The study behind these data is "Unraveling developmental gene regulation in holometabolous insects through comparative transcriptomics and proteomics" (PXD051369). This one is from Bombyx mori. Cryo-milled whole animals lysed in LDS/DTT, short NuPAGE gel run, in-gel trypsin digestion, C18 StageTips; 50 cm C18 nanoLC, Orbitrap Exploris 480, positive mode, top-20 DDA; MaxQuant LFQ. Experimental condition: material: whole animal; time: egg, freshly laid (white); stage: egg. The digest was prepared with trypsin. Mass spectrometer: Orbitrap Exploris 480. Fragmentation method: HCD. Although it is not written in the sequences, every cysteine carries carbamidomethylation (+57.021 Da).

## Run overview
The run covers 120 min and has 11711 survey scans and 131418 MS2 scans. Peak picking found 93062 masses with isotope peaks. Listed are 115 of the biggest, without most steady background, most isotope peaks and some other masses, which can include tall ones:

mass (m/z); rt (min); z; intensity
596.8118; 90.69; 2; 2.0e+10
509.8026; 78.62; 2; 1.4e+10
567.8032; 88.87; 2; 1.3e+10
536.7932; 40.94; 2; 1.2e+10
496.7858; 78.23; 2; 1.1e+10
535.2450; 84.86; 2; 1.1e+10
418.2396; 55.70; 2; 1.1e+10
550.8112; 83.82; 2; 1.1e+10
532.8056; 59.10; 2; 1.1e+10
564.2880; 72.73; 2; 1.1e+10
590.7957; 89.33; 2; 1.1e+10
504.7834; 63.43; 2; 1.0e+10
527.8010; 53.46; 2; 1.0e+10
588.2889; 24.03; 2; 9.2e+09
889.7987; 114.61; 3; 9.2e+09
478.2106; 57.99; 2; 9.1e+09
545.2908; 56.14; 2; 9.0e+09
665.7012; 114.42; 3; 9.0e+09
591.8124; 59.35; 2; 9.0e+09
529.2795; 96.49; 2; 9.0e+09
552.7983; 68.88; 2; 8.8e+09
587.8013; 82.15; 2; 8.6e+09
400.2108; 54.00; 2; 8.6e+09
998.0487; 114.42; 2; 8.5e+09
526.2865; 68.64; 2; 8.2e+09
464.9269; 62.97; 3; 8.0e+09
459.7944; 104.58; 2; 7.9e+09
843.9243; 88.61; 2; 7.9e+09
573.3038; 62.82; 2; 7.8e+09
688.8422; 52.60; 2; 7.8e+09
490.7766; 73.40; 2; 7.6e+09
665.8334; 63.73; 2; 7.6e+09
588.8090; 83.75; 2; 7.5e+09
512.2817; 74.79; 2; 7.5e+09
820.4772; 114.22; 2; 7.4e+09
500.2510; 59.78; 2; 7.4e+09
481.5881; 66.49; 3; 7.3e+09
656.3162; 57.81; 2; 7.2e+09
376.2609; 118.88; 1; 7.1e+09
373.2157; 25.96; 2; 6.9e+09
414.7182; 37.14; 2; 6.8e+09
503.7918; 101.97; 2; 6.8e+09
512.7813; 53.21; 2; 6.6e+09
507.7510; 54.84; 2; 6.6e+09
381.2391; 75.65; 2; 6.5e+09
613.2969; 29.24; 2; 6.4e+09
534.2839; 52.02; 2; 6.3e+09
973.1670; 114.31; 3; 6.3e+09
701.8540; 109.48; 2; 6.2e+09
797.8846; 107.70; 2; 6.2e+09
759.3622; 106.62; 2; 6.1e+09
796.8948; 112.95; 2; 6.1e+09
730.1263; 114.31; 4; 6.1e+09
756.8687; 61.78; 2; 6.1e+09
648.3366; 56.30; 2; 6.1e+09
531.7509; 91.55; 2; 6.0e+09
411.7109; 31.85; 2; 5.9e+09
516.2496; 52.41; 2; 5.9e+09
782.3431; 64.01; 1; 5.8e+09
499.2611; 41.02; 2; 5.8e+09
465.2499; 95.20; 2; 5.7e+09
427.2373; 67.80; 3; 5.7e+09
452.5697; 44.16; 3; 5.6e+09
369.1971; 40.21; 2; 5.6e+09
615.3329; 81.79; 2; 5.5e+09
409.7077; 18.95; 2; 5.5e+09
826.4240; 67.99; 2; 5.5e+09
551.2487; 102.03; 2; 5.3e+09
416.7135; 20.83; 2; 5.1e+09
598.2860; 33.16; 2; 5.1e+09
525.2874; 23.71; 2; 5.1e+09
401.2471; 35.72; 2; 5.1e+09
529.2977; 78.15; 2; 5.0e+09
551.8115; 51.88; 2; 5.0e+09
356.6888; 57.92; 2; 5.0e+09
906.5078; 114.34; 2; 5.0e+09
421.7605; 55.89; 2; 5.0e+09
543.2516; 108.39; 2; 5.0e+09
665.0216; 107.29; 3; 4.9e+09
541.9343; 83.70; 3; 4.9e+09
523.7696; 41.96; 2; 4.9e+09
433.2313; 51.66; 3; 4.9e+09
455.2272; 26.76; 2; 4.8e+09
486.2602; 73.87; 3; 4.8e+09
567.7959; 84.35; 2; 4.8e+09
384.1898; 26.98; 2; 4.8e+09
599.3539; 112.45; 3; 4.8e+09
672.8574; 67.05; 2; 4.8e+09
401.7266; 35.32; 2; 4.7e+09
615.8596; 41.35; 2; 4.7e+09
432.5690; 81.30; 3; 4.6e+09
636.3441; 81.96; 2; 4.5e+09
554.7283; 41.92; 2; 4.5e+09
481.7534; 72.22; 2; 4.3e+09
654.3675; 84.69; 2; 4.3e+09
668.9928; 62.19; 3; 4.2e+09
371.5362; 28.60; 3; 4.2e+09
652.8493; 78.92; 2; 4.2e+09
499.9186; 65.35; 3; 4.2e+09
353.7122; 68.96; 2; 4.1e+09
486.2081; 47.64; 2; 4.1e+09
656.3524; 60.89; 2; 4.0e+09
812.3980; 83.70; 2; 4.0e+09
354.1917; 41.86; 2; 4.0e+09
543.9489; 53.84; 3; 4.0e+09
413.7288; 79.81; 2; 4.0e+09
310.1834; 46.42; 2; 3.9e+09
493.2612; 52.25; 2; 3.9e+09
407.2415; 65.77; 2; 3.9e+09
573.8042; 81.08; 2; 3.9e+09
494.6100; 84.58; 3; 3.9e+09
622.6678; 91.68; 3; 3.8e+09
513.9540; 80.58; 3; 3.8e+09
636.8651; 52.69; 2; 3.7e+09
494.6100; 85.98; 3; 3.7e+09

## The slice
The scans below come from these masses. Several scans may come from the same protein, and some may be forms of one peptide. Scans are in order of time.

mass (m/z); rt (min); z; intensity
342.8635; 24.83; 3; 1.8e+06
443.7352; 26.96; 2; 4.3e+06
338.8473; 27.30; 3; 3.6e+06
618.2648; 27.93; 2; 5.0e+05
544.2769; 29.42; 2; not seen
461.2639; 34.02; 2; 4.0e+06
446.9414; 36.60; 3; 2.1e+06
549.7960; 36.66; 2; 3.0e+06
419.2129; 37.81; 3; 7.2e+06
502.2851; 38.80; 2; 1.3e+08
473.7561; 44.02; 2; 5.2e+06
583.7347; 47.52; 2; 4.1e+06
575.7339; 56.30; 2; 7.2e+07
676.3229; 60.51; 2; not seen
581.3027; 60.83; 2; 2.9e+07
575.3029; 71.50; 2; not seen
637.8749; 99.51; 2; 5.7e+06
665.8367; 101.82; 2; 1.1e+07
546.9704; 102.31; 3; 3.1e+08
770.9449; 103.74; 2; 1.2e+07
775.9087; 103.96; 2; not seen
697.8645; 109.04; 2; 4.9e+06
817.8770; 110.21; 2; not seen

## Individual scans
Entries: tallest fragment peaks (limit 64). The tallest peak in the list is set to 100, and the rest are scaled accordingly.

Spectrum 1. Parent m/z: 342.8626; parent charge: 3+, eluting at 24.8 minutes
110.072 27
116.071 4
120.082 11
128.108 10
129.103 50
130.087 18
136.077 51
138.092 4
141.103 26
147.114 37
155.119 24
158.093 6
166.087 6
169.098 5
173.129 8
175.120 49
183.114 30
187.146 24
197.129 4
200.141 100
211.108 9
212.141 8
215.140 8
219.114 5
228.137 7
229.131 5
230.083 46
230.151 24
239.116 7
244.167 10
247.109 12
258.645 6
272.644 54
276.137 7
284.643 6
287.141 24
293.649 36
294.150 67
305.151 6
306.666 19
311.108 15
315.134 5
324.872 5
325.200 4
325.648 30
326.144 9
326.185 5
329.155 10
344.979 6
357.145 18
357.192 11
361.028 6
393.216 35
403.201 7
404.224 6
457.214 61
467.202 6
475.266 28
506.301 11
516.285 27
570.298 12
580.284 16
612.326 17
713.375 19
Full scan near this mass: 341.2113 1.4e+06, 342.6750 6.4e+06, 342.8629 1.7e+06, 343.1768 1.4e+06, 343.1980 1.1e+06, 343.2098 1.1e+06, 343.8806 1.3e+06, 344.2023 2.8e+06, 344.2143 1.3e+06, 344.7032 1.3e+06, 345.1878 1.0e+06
ID: VTLTHAQTR (0.99)
Peak assignments: 175.120 y1 | 183.114 b2-18 | 475.266 y4 | 110.072 imm H | 713.375 y6 | 306.666 y5^2 | 612.326 y5 | 357.192 y6^2 | 173.129 a2 | 404.224 y3 | 158.093 y1-17 | 229.131 y4-18^2

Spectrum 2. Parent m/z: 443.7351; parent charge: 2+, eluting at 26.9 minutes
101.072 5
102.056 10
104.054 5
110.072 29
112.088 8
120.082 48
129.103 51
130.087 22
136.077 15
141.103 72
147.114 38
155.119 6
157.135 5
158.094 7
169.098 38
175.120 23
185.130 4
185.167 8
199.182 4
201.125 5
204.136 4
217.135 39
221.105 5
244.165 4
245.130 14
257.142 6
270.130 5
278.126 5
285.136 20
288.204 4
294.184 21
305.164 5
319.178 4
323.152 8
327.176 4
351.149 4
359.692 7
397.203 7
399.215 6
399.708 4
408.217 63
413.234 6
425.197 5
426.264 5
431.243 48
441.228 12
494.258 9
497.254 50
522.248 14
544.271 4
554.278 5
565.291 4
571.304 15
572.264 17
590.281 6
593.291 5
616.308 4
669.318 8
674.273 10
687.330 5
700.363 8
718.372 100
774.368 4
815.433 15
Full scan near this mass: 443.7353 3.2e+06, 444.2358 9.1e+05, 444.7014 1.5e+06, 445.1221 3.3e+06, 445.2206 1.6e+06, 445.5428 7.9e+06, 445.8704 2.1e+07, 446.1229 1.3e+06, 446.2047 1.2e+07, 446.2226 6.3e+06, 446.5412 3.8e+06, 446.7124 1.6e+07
ID: not identified

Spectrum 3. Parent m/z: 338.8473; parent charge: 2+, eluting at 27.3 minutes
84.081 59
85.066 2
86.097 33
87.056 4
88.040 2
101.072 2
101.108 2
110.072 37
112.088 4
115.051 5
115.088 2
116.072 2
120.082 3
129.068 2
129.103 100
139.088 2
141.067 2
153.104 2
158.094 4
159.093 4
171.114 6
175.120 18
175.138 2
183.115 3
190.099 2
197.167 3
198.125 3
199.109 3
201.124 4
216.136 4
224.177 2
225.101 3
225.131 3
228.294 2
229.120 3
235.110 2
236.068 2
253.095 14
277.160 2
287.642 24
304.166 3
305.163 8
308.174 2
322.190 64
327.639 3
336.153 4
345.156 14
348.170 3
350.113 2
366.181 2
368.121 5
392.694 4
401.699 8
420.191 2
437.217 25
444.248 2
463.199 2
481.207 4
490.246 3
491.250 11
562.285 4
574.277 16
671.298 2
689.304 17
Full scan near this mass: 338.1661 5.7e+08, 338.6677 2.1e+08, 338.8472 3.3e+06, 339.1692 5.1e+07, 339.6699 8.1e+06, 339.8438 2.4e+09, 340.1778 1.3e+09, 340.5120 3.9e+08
ID: unidentified

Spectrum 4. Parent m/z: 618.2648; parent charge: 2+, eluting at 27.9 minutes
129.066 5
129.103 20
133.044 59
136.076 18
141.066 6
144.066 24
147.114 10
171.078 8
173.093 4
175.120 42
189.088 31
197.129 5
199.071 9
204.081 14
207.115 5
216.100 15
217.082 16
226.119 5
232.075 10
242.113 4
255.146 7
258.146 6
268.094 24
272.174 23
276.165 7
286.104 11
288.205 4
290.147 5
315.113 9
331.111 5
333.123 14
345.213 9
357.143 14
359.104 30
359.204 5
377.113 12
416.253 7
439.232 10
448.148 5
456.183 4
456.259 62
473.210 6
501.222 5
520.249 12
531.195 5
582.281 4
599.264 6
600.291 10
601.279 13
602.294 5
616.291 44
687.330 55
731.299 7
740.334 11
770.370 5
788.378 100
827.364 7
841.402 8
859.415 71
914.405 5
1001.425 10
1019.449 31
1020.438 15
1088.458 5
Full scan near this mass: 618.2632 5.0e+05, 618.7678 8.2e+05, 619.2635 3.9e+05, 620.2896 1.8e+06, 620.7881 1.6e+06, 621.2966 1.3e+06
ID: DTCATACPSPR (0.99)
Peak assignments: 788.378 y7 | 859.415 y8 | 456.259 y4 | 133.044 imm C(cam) | 687.330 y6 | 616.291 y5 | 175.120 y1 | 1019.449 y9 | 189.088 a2 | 359.104 b3-18 | 272.174 y2 | 217.082 b2 | 333.123 internal TCA | 204.081 internal CA-28 | 377.113 b3 | 232.075 internal CA | 439.232 y4-17 | 1001.425 y9-18 | 199.071 b2-18 | 315.113 internal TCA-18 | 841.402 y8-18 | 255.146 y2-17 | 599.264 y5-17 | 770.370 y7-18 | 448.148 b4 | 531.195 b5-18 | 501.222 y9-18^2 | 359.204 y3 | 173.093 internal AT

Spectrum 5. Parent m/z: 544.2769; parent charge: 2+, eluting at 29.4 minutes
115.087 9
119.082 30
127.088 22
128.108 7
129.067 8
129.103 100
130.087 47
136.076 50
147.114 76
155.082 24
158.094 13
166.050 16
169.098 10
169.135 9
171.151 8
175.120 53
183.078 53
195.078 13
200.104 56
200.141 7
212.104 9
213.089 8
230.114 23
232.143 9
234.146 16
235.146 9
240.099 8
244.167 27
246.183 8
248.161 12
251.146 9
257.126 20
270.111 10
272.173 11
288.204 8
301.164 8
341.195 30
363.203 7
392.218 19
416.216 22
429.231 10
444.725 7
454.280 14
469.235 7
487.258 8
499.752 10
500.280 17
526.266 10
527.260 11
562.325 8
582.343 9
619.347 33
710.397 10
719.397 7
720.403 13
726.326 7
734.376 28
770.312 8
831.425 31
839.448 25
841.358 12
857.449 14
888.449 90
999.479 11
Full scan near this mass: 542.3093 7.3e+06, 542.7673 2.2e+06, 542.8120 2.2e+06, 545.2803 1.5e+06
ID: AQGPDGGLSASK (0.99)
Peak assignments: 129.103 y1-18 | 888.449 y10 | 147.114 y1 | 200.104 b2 | 183.078 b2-17 | 130.087 y1-17 | 619.347 y7 | 831.425 y9 | 734.376 y8 | 155.082 internal GP | 416.216 y9^2 | 127.088 internal GP-28 | 257.126 b3 | 392.218 y4 | 234.146 y2 | 999.479 y11-17 | 499.752 y11-18^2 | 270.111 internal GPD | 240.099 b3-17 | 213.089 internal PD | 562.325 y6 | 444.725 y10^2

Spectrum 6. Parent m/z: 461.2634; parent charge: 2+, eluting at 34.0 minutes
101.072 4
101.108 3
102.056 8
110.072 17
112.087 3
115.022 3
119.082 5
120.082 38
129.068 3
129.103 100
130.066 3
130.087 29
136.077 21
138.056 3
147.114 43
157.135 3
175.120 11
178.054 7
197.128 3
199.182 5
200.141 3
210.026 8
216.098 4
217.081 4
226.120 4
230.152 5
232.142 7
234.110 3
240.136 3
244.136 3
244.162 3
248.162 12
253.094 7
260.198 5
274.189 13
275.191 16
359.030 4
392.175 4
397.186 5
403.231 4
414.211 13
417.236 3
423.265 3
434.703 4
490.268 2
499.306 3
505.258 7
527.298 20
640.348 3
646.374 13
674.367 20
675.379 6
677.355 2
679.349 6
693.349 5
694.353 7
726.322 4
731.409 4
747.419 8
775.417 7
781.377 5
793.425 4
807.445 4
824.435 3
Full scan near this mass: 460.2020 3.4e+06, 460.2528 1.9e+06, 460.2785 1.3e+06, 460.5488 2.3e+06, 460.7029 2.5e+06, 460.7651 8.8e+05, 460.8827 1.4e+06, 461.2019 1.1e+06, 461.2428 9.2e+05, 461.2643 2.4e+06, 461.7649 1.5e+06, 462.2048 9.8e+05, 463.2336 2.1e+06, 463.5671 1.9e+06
ID: RQELFTK (0.60)
Peak assignments: 129.103 y1-18 | 147.114 y1 | 120.082 imm F | 130.087 y1-17 | 674.367 b5 | 527.298 b4 | 646.374 a5 | 414.211 b3 | 248.162 y2 | 102.056 imm E | 747.419 a6 | 775.417 b6 | 397.186 b3-17 | 230.152 y2-18 | 101.072 imm Q | 101.108 imm K | 112.087 imm R-17 | 499.306 a4

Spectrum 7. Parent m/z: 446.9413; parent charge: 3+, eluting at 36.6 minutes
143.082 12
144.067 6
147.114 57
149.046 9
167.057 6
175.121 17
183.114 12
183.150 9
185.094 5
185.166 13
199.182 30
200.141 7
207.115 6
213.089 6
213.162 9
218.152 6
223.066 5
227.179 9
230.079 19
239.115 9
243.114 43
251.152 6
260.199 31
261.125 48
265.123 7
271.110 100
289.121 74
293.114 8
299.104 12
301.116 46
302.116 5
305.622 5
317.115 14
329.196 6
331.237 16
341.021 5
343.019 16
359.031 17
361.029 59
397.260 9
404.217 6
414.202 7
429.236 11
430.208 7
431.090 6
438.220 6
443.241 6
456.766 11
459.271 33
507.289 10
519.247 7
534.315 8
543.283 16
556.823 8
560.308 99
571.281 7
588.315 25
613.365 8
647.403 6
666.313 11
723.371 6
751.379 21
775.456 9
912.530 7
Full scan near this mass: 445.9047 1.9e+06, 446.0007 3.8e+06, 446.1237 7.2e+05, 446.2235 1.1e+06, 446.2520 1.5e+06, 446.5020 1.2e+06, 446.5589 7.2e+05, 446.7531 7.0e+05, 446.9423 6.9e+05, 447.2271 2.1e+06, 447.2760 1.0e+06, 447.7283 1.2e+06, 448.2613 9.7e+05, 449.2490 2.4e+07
ID: ILVTHQLHHLK (0.99)
Peak assignments: 147.114 y1 | 260.199 y2 | 199.182 a2 | 456.766 y7^2 | 507.289 y8^2 | 227.179 b2 | 775.456 y6 | 397.260 y3 | 556.823 y9^2 | 613.365 y10^2 | 534.315 y4 | 912.530 y7 | 647.403 y5

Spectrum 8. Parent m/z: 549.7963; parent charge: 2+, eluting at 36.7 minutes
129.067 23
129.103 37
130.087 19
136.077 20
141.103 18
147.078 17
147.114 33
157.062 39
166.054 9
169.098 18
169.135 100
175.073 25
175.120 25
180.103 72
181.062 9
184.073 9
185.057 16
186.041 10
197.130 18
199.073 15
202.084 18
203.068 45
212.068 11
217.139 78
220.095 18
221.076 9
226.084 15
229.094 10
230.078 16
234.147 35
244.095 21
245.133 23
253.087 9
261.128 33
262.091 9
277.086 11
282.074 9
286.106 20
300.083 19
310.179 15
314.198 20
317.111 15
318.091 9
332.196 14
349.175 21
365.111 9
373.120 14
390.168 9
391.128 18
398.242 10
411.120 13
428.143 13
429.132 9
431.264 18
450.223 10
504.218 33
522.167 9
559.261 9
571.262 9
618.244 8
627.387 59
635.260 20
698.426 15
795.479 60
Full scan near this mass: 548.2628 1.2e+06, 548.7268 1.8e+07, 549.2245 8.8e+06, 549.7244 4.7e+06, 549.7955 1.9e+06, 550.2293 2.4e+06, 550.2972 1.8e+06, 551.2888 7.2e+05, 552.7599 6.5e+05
ID: SSEPAPVVGQK (0.99)
Peak assignments: 795.479 y8 | 627.387 y6 | 157.062 b2-18 | 129.103 y1-18 | 147.114 y1 | 175.073 b2 | 314.198 y6^2 | 286.106 b3-18 | 130.087 y1-17 | 431.264 y4 | 147.078 a2 | 698.426 y7 | 332.196 y3 | 398.242 y8^2

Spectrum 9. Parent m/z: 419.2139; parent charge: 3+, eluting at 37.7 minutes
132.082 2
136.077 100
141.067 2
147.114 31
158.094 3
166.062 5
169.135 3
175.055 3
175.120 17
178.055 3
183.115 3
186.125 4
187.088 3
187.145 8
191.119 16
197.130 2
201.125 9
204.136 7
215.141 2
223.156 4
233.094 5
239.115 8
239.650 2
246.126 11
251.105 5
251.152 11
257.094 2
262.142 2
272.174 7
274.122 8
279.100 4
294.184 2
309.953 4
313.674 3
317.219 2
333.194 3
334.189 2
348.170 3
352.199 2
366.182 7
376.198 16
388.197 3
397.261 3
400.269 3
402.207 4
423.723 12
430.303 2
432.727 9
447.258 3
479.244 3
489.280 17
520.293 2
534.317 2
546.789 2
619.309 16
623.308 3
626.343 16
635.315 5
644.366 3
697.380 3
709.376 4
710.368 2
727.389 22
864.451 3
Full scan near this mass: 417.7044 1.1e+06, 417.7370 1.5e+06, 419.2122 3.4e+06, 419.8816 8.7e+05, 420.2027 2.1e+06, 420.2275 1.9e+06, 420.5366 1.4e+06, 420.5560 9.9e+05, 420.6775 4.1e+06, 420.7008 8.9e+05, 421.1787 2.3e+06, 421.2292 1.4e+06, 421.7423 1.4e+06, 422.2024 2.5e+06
ID: YDIHTHLSNR (0.99)
Peak assignments: 136.077 imm Y | 727.389 y6 | 175.120 y1 | 489.280 y4 | 626.343 y5 | 376.198 y3 | 423.723 y7-18^2 | 251.152 internal IH | 201.125 internal LS | 432.727 y7^2 | 239.115 internal HT | 366.182 internal DIH | 251.105 a2 | 223.156 internal IH-28 | 709.376 y6-18 | 279.100 b2 | 313.674 y5^2 | 864.451 y7 | 183.115 internal LS-18 | 158.094 y1-17 | 334.189 internal IHT-18 | 710.368 y6-17 | 352.199 internal IHT | 546.789 y9^2

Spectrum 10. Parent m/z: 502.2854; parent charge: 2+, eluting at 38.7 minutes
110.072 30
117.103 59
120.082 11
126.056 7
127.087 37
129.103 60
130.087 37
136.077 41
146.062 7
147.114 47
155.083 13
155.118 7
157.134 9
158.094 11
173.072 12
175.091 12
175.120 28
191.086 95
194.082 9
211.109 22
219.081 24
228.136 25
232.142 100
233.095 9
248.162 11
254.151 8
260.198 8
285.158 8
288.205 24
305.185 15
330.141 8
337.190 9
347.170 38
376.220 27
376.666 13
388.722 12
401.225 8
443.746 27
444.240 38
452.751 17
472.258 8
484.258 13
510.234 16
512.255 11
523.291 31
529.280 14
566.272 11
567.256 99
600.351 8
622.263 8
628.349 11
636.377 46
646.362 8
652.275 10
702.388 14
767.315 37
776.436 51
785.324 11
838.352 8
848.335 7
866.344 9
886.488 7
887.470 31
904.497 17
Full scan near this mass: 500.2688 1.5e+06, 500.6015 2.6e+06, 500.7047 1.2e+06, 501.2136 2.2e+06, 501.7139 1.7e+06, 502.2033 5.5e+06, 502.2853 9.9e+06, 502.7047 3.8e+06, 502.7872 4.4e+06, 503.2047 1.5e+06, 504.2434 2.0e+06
ID: VQGMLVAGTK (0.75)
Peak assignments: 129.103 y1-18 | 776.436 y8 | 147.114 y1 | 444.240 y9-17^2 | 130.087 y1-17 | 887.470 y9-17 | 376.220 y4 | 443.746 y9-18^2 | 228.136 b2 | 211.109 b2-17 | 452.751 y9^2 | 904.497 y9 | 305.185 y3 | 702.388 y7-17 | 529.280 b5 | 388.722 y8^2 | 248.162 y2 | 512.255 b5-17 | 628.349 b6 | 401.225 internal GMLV | 285.158 b3 | 886.488 y9-18

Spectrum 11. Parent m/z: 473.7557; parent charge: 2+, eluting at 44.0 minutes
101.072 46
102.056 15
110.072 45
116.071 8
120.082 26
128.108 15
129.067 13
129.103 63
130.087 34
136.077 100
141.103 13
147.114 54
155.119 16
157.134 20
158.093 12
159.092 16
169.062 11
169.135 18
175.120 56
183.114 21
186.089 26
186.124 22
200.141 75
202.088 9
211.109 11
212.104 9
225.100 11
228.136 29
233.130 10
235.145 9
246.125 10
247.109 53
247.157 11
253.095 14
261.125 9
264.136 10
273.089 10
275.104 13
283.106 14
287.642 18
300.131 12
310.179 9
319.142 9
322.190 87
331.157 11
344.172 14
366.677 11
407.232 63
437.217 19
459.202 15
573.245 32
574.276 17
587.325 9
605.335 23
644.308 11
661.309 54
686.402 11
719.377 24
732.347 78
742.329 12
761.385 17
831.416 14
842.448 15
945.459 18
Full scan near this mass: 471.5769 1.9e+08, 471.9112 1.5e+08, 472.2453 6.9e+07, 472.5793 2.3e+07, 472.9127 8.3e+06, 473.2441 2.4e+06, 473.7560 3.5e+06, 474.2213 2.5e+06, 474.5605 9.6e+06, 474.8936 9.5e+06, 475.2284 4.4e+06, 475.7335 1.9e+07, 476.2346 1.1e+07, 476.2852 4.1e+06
ID: NLNPTPYK (0.99)
Peak assignments: 136.077 imm Y | 200.141 a2 | 129.103 y1-18 | 407.232 y3 | 147.114 y1 | 130.087 y1-17 | 228.136 b2 | 719.377 y6 | 605.335 y5 | 211.109 b2-17 | 310.179 y2 | 587.325 y5-18
Probably mixed in: QYGQNVASHDFR, 3+, precursor 474.56. Ions: 175.120 y1 | 322.190 y2 | 437.217 y3 | 574.276 y4 | 661.309 y5 | 732.347 y6 | 831.416 y7 | 945.459 y8

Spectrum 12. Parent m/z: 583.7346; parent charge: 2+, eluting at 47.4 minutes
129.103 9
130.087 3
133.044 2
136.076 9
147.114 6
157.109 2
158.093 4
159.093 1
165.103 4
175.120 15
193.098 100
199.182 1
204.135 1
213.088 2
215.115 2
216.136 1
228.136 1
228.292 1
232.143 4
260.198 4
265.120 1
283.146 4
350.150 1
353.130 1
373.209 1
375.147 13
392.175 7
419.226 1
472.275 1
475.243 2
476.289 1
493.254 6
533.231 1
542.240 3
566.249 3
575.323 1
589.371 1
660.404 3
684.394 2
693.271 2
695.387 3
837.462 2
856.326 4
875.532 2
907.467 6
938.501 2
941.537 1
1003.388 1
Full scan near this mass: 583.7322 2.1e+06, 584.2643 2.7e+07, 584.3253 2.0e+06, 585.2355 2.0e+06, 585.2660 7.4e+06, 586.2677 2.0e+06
ID: YFYCEGGDR (0.85)
Peak assignments: 175.120 y1 | 136.076 imm Y | 158.093 y1-17 | 283.146 a2 | 856.326 y7 | 693.271 y6 | 133.044 imm C(cam) | 157.109 y1-18 | 533.231 y5 | 1003.388 y8

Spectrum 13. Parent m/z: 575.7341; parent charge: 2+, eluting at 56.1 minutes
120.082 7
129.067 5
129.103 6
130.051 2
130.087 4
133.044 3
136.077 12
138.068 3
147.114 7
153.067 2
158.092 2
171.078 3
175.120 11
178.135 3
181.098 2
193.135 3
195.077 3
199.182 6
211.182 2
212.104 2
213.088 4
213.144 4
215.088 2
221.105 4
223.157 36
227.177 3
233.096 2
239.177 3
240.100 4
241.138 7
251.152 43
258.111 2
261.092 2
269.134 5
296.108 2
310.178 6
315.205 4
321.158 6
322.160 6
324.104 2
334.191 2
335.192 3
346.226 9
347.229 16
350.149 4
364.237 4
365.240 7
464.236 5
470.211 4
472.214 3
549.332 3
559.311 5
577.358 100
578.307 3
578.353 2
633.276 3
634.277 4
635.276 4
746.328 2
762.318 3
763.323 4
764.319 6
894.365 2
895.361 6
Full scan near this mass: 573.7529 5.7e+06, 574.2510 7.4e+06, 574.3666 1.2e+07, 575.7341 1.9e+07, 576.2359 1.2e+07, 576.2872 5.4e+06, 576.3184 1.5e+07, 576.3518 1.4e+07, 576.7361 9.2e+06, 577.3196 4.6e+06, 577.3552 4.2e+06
ID: not identified

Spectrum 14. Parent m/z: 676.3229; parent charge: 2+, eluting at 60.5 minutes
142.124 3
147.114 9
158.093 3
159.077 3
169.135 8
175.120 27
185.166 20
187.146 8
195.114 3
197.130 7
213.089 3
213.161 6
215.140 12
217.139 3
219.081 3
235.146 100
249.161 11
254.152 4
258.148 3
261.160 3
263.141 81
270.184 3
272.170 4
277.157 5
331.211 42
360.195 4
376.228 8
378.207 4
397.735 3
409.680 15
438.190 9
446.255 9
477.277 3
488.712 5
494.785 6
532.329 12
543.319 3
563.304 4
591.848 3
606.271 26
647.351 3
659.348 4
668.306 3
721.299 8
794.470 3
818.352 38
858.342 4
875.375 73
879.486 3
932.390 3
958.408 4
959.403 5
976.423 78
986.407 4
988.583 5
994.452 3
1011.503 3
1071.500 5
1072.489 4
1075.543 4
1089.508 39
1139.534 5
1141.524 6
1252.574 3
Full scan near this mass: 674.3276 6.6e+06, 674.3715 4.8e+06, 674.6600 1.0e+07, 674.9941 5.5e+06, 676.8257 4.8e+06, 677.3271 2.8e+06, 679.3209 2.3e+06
ID: VYLTGPDCDGVR (0.99)
Peak assignments: 235.146 a2 | 263.141 b2 | 976.423 y9 | 875.375 y8 | 331.211 y3 | 1089.508 y10 | 818.352 y7 | 175.120 y1 | 606.271 y5 | 409.680 y7^2 | 215.140 internal LT | 249.161 internal YL-28 | 438.190 y8^2 | 187.146 internal LT-28 | 376.228 b3 | 721.299 y6 | 197.130 internal LT-18 | 277.157 internal YL | 1071.500 y10-18 | 959.403 y9-17 | 488.712 y9^2 | 1072.489 y10-17 | 858.342 y8-17 | 378.207 internal YLT | 958.408 y9-18 | 360.195 internal YLT-18 | 159.077 internal TG | 1252.574 y11 | 477.277 b4 | 158.093 y1-17 | 213.089 internal PD

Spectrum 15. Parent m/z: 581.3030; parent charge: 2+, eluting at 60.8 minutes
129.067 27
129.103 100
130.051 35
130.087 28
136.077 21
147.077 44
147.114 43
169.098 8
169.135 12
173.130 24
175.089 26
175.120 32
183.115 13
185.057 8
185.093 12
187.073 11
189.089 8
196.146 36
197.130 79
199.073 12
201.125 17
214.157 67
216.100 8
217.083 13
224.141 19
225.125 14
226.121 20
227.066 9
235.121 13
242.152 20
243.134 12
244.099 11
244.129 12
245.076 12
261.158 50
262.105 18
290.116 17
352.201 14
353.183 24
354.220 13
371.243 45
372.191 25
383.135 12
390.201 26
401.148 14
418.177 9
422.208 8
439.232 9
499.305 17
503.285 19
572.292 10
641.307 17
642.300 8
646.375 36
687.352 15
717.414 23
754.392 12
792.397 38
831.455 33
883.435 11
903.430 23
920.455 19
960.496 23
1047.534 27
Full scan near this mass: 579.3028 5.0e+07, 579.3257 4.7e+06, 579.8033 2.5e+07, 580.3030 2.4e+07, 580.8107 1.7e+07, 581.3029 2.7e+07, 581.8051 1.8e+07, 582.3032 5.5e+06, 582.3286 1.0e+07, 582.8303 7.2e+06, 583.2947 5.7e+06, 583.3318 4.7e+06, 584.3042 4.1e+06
ID: no reliable match

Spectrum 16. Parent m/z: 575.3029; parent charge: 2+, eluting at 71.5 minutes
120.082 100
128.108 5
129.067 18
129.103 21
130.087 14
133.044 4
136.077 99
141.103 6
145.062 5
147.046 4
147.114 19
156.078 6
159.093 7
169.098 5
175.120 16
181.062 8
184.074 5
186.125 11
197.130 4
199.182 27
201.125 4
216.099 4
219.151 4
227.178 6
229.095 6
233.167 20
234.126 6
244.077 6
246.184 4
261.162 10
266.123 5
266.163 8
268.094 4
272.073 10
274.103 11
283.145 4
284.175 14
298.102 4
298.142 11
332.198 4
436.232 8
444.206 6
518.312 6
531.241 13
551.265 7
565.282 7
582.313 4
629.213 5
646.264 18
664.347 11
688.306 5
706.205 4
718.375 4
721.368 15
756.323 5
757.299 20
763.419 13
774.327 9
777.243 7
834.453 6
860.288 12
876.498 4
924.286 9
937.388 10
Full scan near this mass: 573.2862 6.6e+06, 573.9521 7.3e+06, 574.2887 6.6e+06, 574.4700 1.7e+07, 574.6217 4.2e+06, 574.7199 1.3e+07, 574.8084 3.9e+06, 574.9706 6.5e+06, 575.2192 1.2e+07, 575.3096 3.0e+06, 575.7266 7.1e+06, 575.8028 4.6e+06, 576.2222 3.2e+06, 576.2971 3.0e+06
ID: SGEIVVFNER (0.85)
Peak assignments: 120.082 imm F | 175.120 y1 | 763.419 y6 | 274.103 b3 | 664.347 y5 | 565.282 y4 | 145.062 b2 | 876.498 y7

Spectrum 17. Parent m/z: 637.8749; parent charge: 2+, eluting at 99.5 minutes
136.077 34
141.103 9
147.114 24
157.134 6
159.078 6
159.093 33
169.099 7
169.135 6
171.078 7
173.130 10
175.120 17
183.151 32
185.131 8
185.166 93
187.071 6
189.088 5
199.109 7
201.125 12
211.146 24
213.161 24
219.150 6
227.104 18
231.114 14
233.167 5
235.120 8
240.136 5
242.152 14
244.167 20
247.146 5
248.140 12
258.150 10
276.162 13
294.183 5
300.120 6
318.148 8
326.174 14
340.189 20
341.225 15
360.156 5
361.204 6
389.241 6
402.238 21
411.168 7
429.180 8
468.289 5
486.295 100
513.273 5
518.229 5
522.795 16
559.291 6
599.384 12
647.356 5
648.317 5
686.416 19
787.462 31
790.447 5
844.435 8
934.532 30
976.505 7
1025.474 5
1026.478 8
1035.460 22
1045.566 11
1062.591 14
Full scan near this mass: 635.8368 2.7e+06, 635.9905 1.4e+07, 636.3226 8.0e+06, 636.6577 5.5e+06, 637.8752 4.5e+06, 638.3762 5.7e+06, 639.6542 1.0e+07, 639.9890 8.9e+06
ID: VIQFTSLPLEK (0.99)
Peak assignments: 486.295 y4 | 185.166 a2 | 183.151 internal LP-28 | 787.462 y7 | 934.532 y8 | 213.161 b2 | 211.146 internal LP | 147.114 y1 | 340.189 internal PLE | 686.416 y6 | 522.795 y9-18^2 | 341.225 b3 | 242.152 internal IQ | 1062.591 y9 | 201.125 internal SL | 599.384 y5 | 1045.566 y9-17 | 258.150 y2-18 | 173.130 internal SL-28 | 171.078 internal TS-18 | 389.241 y3 | 468.289 y4-18 | 189.088 internal TS

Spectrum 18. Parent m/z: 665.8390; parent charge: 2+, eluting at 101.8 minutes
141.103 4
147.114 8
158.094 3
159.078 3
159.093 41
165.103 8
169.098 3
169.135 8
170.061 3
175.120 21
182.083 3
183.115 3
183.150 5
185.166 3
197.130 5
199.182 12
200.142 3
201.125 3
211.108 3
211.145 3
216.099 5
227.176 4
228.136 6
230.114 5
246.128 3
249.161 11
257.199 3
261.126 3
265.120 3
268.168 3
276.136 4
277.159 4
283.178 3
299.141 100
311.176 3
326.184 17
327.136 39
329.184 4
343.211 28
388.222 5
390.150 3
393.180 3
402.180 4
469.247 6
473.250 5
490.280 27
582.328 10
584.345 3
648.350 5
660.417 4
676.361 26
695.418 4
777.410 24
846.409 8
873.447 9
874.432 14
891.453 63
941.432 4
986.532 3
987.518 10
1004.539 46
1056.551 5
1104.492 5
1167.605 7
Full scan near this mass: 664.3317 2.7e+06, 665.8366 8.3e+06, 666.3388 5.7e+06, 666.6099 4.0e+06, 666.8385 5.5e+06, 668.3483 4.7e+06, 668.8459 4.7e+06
ID: YYINTWFPAR (0.99)
Peak assignments: 299.141 a2 | 891.453 y7 | 1004.539 y8 | 159.093 imm W | 327.136 b2 | 343.211 y3 | 490.280 y4 | 676.361 y5 | 777.410 y6 | 175.120 y1 | 326.184 y3-17 | 874.432 y7-17 | 249.161 internal YI-28 | 987.518 y8-17 | 873.447 y7-18 | 1167.605 y9 | 228.136 internal IN | 473.250 y4-17 | 216.099 internal NT | 141.103 internal PA-28 | 277.159 internal YI | 402.180 internal NTW | 329.184 internal INT | 986.532 y8-18 | 169.098 internal PA | 158.094 y1-17 | 311.176 internal INT-18 | 200.142 internal IN-28

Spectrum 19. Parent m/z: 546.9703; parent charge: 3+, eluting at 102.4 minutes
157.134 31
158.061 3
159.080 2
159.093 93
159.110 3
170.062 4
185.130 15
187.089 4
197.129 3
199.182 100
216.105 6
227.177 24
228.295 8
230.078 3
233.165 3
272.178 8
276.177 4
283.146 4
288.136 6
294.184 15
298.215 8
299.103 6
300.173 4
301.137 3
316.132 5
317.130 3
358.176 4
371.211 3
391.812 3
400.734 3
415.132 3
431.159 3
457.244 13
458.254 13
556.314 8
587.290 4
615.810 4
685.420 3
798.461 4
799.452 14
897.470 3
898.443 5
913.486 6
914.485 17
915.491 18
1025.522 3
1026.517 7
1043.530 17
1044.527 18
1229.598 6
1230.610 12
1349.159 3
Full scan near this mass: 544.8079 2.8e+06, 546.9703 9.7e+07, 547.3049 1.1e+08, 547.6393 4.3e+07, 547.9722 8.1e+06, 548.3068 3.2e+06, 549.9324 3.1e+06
ID: none found

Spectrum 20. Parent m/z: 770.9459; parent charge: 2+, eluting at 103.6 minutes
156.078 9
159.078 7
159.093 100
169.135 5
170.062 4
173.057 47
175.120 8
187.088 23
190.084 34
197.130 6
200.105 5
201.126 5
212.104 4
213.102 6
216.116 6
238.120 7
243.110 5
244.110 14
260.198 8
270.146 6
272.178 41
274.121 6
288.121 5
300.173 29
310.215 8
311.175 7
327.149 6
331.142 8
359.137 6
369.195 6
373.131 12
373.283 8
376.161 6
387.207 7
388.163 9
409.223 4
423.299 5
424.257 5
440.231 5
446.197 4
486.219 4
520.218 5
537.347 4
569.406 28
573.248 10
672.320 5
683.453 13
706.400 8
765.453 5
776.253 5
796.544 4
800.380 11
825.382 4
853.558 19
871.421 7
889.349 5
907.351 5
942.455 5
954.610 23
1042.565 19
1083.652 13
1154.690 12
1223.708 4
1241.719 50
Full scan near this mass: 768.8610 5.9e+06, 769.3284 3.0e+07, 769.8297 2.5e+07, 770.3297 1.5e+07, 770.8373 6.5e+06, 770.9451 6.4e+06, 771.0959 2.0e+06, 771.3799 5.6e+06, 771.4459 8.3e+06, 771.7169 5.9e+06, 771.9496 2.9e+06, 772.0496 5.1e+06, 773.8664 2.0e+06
ID: IWSAETGINPVLLK (0.99)
Peak assignments: 159.093 imm W | 1241.719 y12 | 272.178 a2 | 300.173 b2 | 569.406 y5 | 954.610 y9 | 853.558 y8 | 683.453 y6 | 1083.652 y10 | 1154.690 y11 | 310.215 internal PVL | 260.198 y2 | 373.283 y3 | 387.207 b3 | 159.078 internal SA | 311.175 internal NPV | 369.195 b3-18 | 197.130 internal PV | 274.121 internal WS | 424.257 internal INPV | 288.121 internal SAE | 440.231 b4-18 | 423.299 internal PVLL | 169.135 internal PV-28 | 1223.708 y12-18 | 212.104 internal NP | 796.544 y7

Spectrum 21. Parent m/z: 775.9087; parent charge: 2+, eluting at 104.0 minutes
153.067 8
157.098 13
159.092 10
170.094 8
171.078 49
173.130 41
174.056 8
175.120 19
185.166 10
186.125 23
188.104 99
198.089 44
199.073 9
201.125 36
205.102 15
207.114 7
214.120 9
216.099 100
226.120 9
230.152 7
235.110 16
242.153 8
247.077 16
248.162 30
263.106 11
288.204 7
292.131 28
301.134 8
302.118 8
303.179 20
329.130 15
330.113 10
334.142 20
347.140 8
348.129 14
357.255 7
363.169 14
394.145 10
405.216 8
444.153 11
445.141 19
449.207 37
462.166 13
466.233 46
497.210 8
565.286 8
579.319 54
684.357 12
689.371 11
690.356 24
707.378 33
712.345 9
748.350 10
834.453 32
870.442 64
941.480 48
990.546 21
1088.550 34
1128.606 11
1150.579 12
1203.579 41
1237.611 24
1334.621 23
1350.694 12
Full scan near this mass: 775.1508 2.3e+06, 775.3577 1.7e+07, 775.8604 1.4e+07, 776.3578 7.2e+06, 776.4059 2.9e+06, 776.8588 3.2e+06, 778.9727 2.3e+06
ID: TVLSCGVGLVFDGAR (0.95)
Peak assignments: 173.130 a2 | 201.125 b2 | 834.453 y8 | 1237.611 y12 | 990.546 y10 | 303.179 y3 | 175.120 y1 | 1150.579 y11 | 1350.694 y13

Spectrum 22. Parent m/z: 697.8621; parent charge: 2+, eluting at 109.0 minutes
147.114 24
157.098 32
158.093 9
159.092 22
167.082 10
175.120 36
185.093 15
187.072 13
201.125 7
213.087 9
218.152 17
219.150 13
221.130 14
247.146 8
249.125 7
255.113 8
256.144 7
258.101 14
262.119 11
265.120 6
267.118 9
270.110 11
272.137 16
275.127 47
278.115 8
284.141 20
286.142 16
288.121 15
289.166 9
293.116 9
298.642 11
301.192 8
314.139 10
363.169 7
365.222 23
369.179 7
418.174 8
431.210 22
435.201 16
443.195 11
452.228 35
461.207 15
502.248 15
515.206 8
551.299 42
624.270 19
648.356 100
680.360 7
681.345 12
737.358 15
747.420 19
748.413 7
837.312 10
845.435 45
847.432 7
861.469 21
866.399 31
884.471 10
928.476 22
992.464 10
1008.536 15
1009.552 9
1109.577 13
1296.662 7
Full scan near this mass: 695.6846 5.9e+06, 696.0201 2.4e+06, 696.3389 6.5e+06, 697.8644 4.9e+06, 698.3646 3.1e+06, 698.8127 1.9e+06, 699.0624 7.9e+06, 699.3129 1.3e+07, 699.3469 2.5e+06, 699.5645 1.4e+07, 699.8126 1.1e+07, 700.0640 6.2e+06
ID: VGETFNVPWFAK (0.99)
Peak assignments: 648.356 y5 | 551.299 y4 | 157.098 b2 | 147.114 y1 | 365.222 y3 | 431.210 internal PWF | 159.092 imm W | 861.469 y7 | 747.420 y6 | 218.152 y2 | 286.142 b3 | 1008.536 y8 | 502.248 internal PWFA | 288.121 internal GET | 1109.577 y9 | 270.110 internal GET-18 | 369.179 b4-18 | 201.125 y2-17 | 363.169 internal TFN

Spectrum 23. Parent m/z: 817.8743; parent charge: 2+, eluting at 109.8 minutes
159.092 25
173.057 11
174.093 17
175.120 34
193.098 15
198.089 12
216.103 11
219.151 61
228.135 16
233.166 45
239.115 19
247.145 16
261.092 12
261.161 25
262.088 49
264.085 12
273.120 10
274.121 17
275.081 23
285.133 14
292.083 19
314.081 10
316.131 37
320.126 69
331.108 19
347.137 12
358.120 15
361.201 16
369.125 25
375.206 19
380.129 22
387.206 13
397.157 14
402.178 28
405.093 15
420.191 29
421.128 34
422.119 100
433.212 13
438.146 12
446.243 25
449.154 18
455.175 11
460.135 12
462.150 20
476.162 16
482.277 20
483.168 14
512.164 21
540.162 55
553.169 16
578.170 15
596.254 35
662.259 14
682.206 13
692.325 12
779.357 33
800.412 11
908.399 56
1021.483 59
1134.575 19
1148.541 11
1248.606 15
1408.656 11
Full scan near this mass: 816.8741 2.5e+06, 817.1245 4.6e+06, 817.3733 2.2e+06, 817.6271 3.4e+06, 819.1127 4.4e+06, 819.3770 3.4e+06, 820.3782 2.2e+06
ID: EPCNLLESAMEWR (0.99)
Peak assignments: 1021.483 y8 | 908.399 y7 | 596.254 b5-18 | 175.120 y1 | 779.357 y6 | 159.092 imm W | 369.125 b3-18 | 1134.575 y9 | 361.201 y2 | 1248.606 y10 | 483.168 b4-18 | 692.325 y5 | 1408.656 y11

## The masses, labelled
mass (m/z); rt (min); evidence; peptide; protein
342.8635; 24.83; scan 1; VTLTHAQTR; Nicotinate phosphoribosyltransferase (A0A8R2LUN8)
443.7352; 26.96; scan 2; not assigned; -
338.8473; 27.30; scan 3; not assigned; -
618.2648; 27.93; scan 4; DTCATACPSPR; Chitin-binding type-2 domain-containing protein (A0A8R2LUD6)
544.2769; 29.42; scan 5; AQGPDGGLSASK; Nicotinate phosphoribosyltransferase (A0A8R2LUN8)
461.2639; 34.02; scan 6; RQELFTK (uncertain); Proteasomal ATPase-associated factor 1 (A0A8R2ANJ9), if the peptide is right
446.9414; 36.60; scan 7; ILVTHQLHHLK; Multidrug resistance-associated protein 4-like (A0A8R2DLJ9)
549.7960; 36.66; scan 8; SSEPAPVVGQK; Nicotinate phosphoribosyltransferase (A0A8R2LUN8)
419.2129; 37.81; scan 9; YDIHTHLSNR; Uncharacterized protein (A0A8R2LVC1)
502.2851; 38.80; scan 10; VQGMLVAGTK (uncertain); -
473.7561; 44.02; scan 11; NLNPTPYK; Nicotinate phosphoribosyltransferase (A0A8R2LUN8)
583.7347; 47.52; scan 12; YFYCEGGDR; Chitin-binding type-2 domain-containing protein (A0A8R2LUD6)
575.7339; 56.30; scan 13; not assigned; -
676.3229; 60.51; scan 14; VYLTGPDCDGVR; Proteasomal ATPase-associated factor 1 (A0A8R2ANJ9)
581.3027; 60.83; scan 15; not assigned; -
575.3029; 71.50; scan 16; SGEIVVFNER; Uncharacterized protein (A0A8R2LVC1)
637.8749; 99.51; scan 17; VIQFTSLPLEK; Multidrug resistance-associated protein 4-like (A0A8R2DLJ9)
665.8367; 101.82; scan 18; YYINTWFPAR; Uncharacterized protein (A0A8R2LVC1)
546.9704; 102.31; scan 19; not assigned; -
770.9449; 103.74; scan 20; IWSAETGINPVLLK; Proteasomal ATPase-associated factor 1 (A0A8R2ANJ9)
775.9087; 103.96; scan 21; TVLSCGVGLVFDGAR; Chitin-binding type-2 domain-containing protein (A0A8R2LUD6)
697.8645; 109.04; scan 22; VGETFNVPWFAK; Nicotinate phosphoribosyltransferase (A0A8R2LUN8)
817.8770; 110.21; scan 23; EPCNLLESAMEWR; Nicotinate phosphoribosyltransferase (A0A8R2LUN8)

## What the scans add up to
- Scans 1, 5, 8, 11, 22 and 23: 6 peptides of Nicotinate phosphoribosyltransferase (A0A8R2LUN8). These scans cover residues 179-190, 234-255, 343-354, 446-456 and 517-524 of its 549 residues.
- Scans 4, 12 and 21: 3 peptides of Chitin-binding type-2 domain-containing protein (101740021, A0A8R2LUD6). These scans cover residues 179-189, 357-371 and 463-471 of its 561 residues.
- Scans 7 and 17: 2 peptides of Multidrug resistance-associated protein 4-like (A0A8R2DLJ9). These scans cover residues 611-621 and 1074-1084 of its 1363 residues.
- Scans 9, 16 and 18: 3 peptides of Uncharacterized protein (A0A8R2LVC1). These scans cover residues 178-187, 224-233 and 249-258 of its 359 residues.
- Scans 14 and 20: 2 peptides of Proteasomal ATPase-associated factor 1 (A0A8R2ANJ9). These scans cover residues 163-176 and 354-365 of its 396 residues. Scan 6 may belong here too.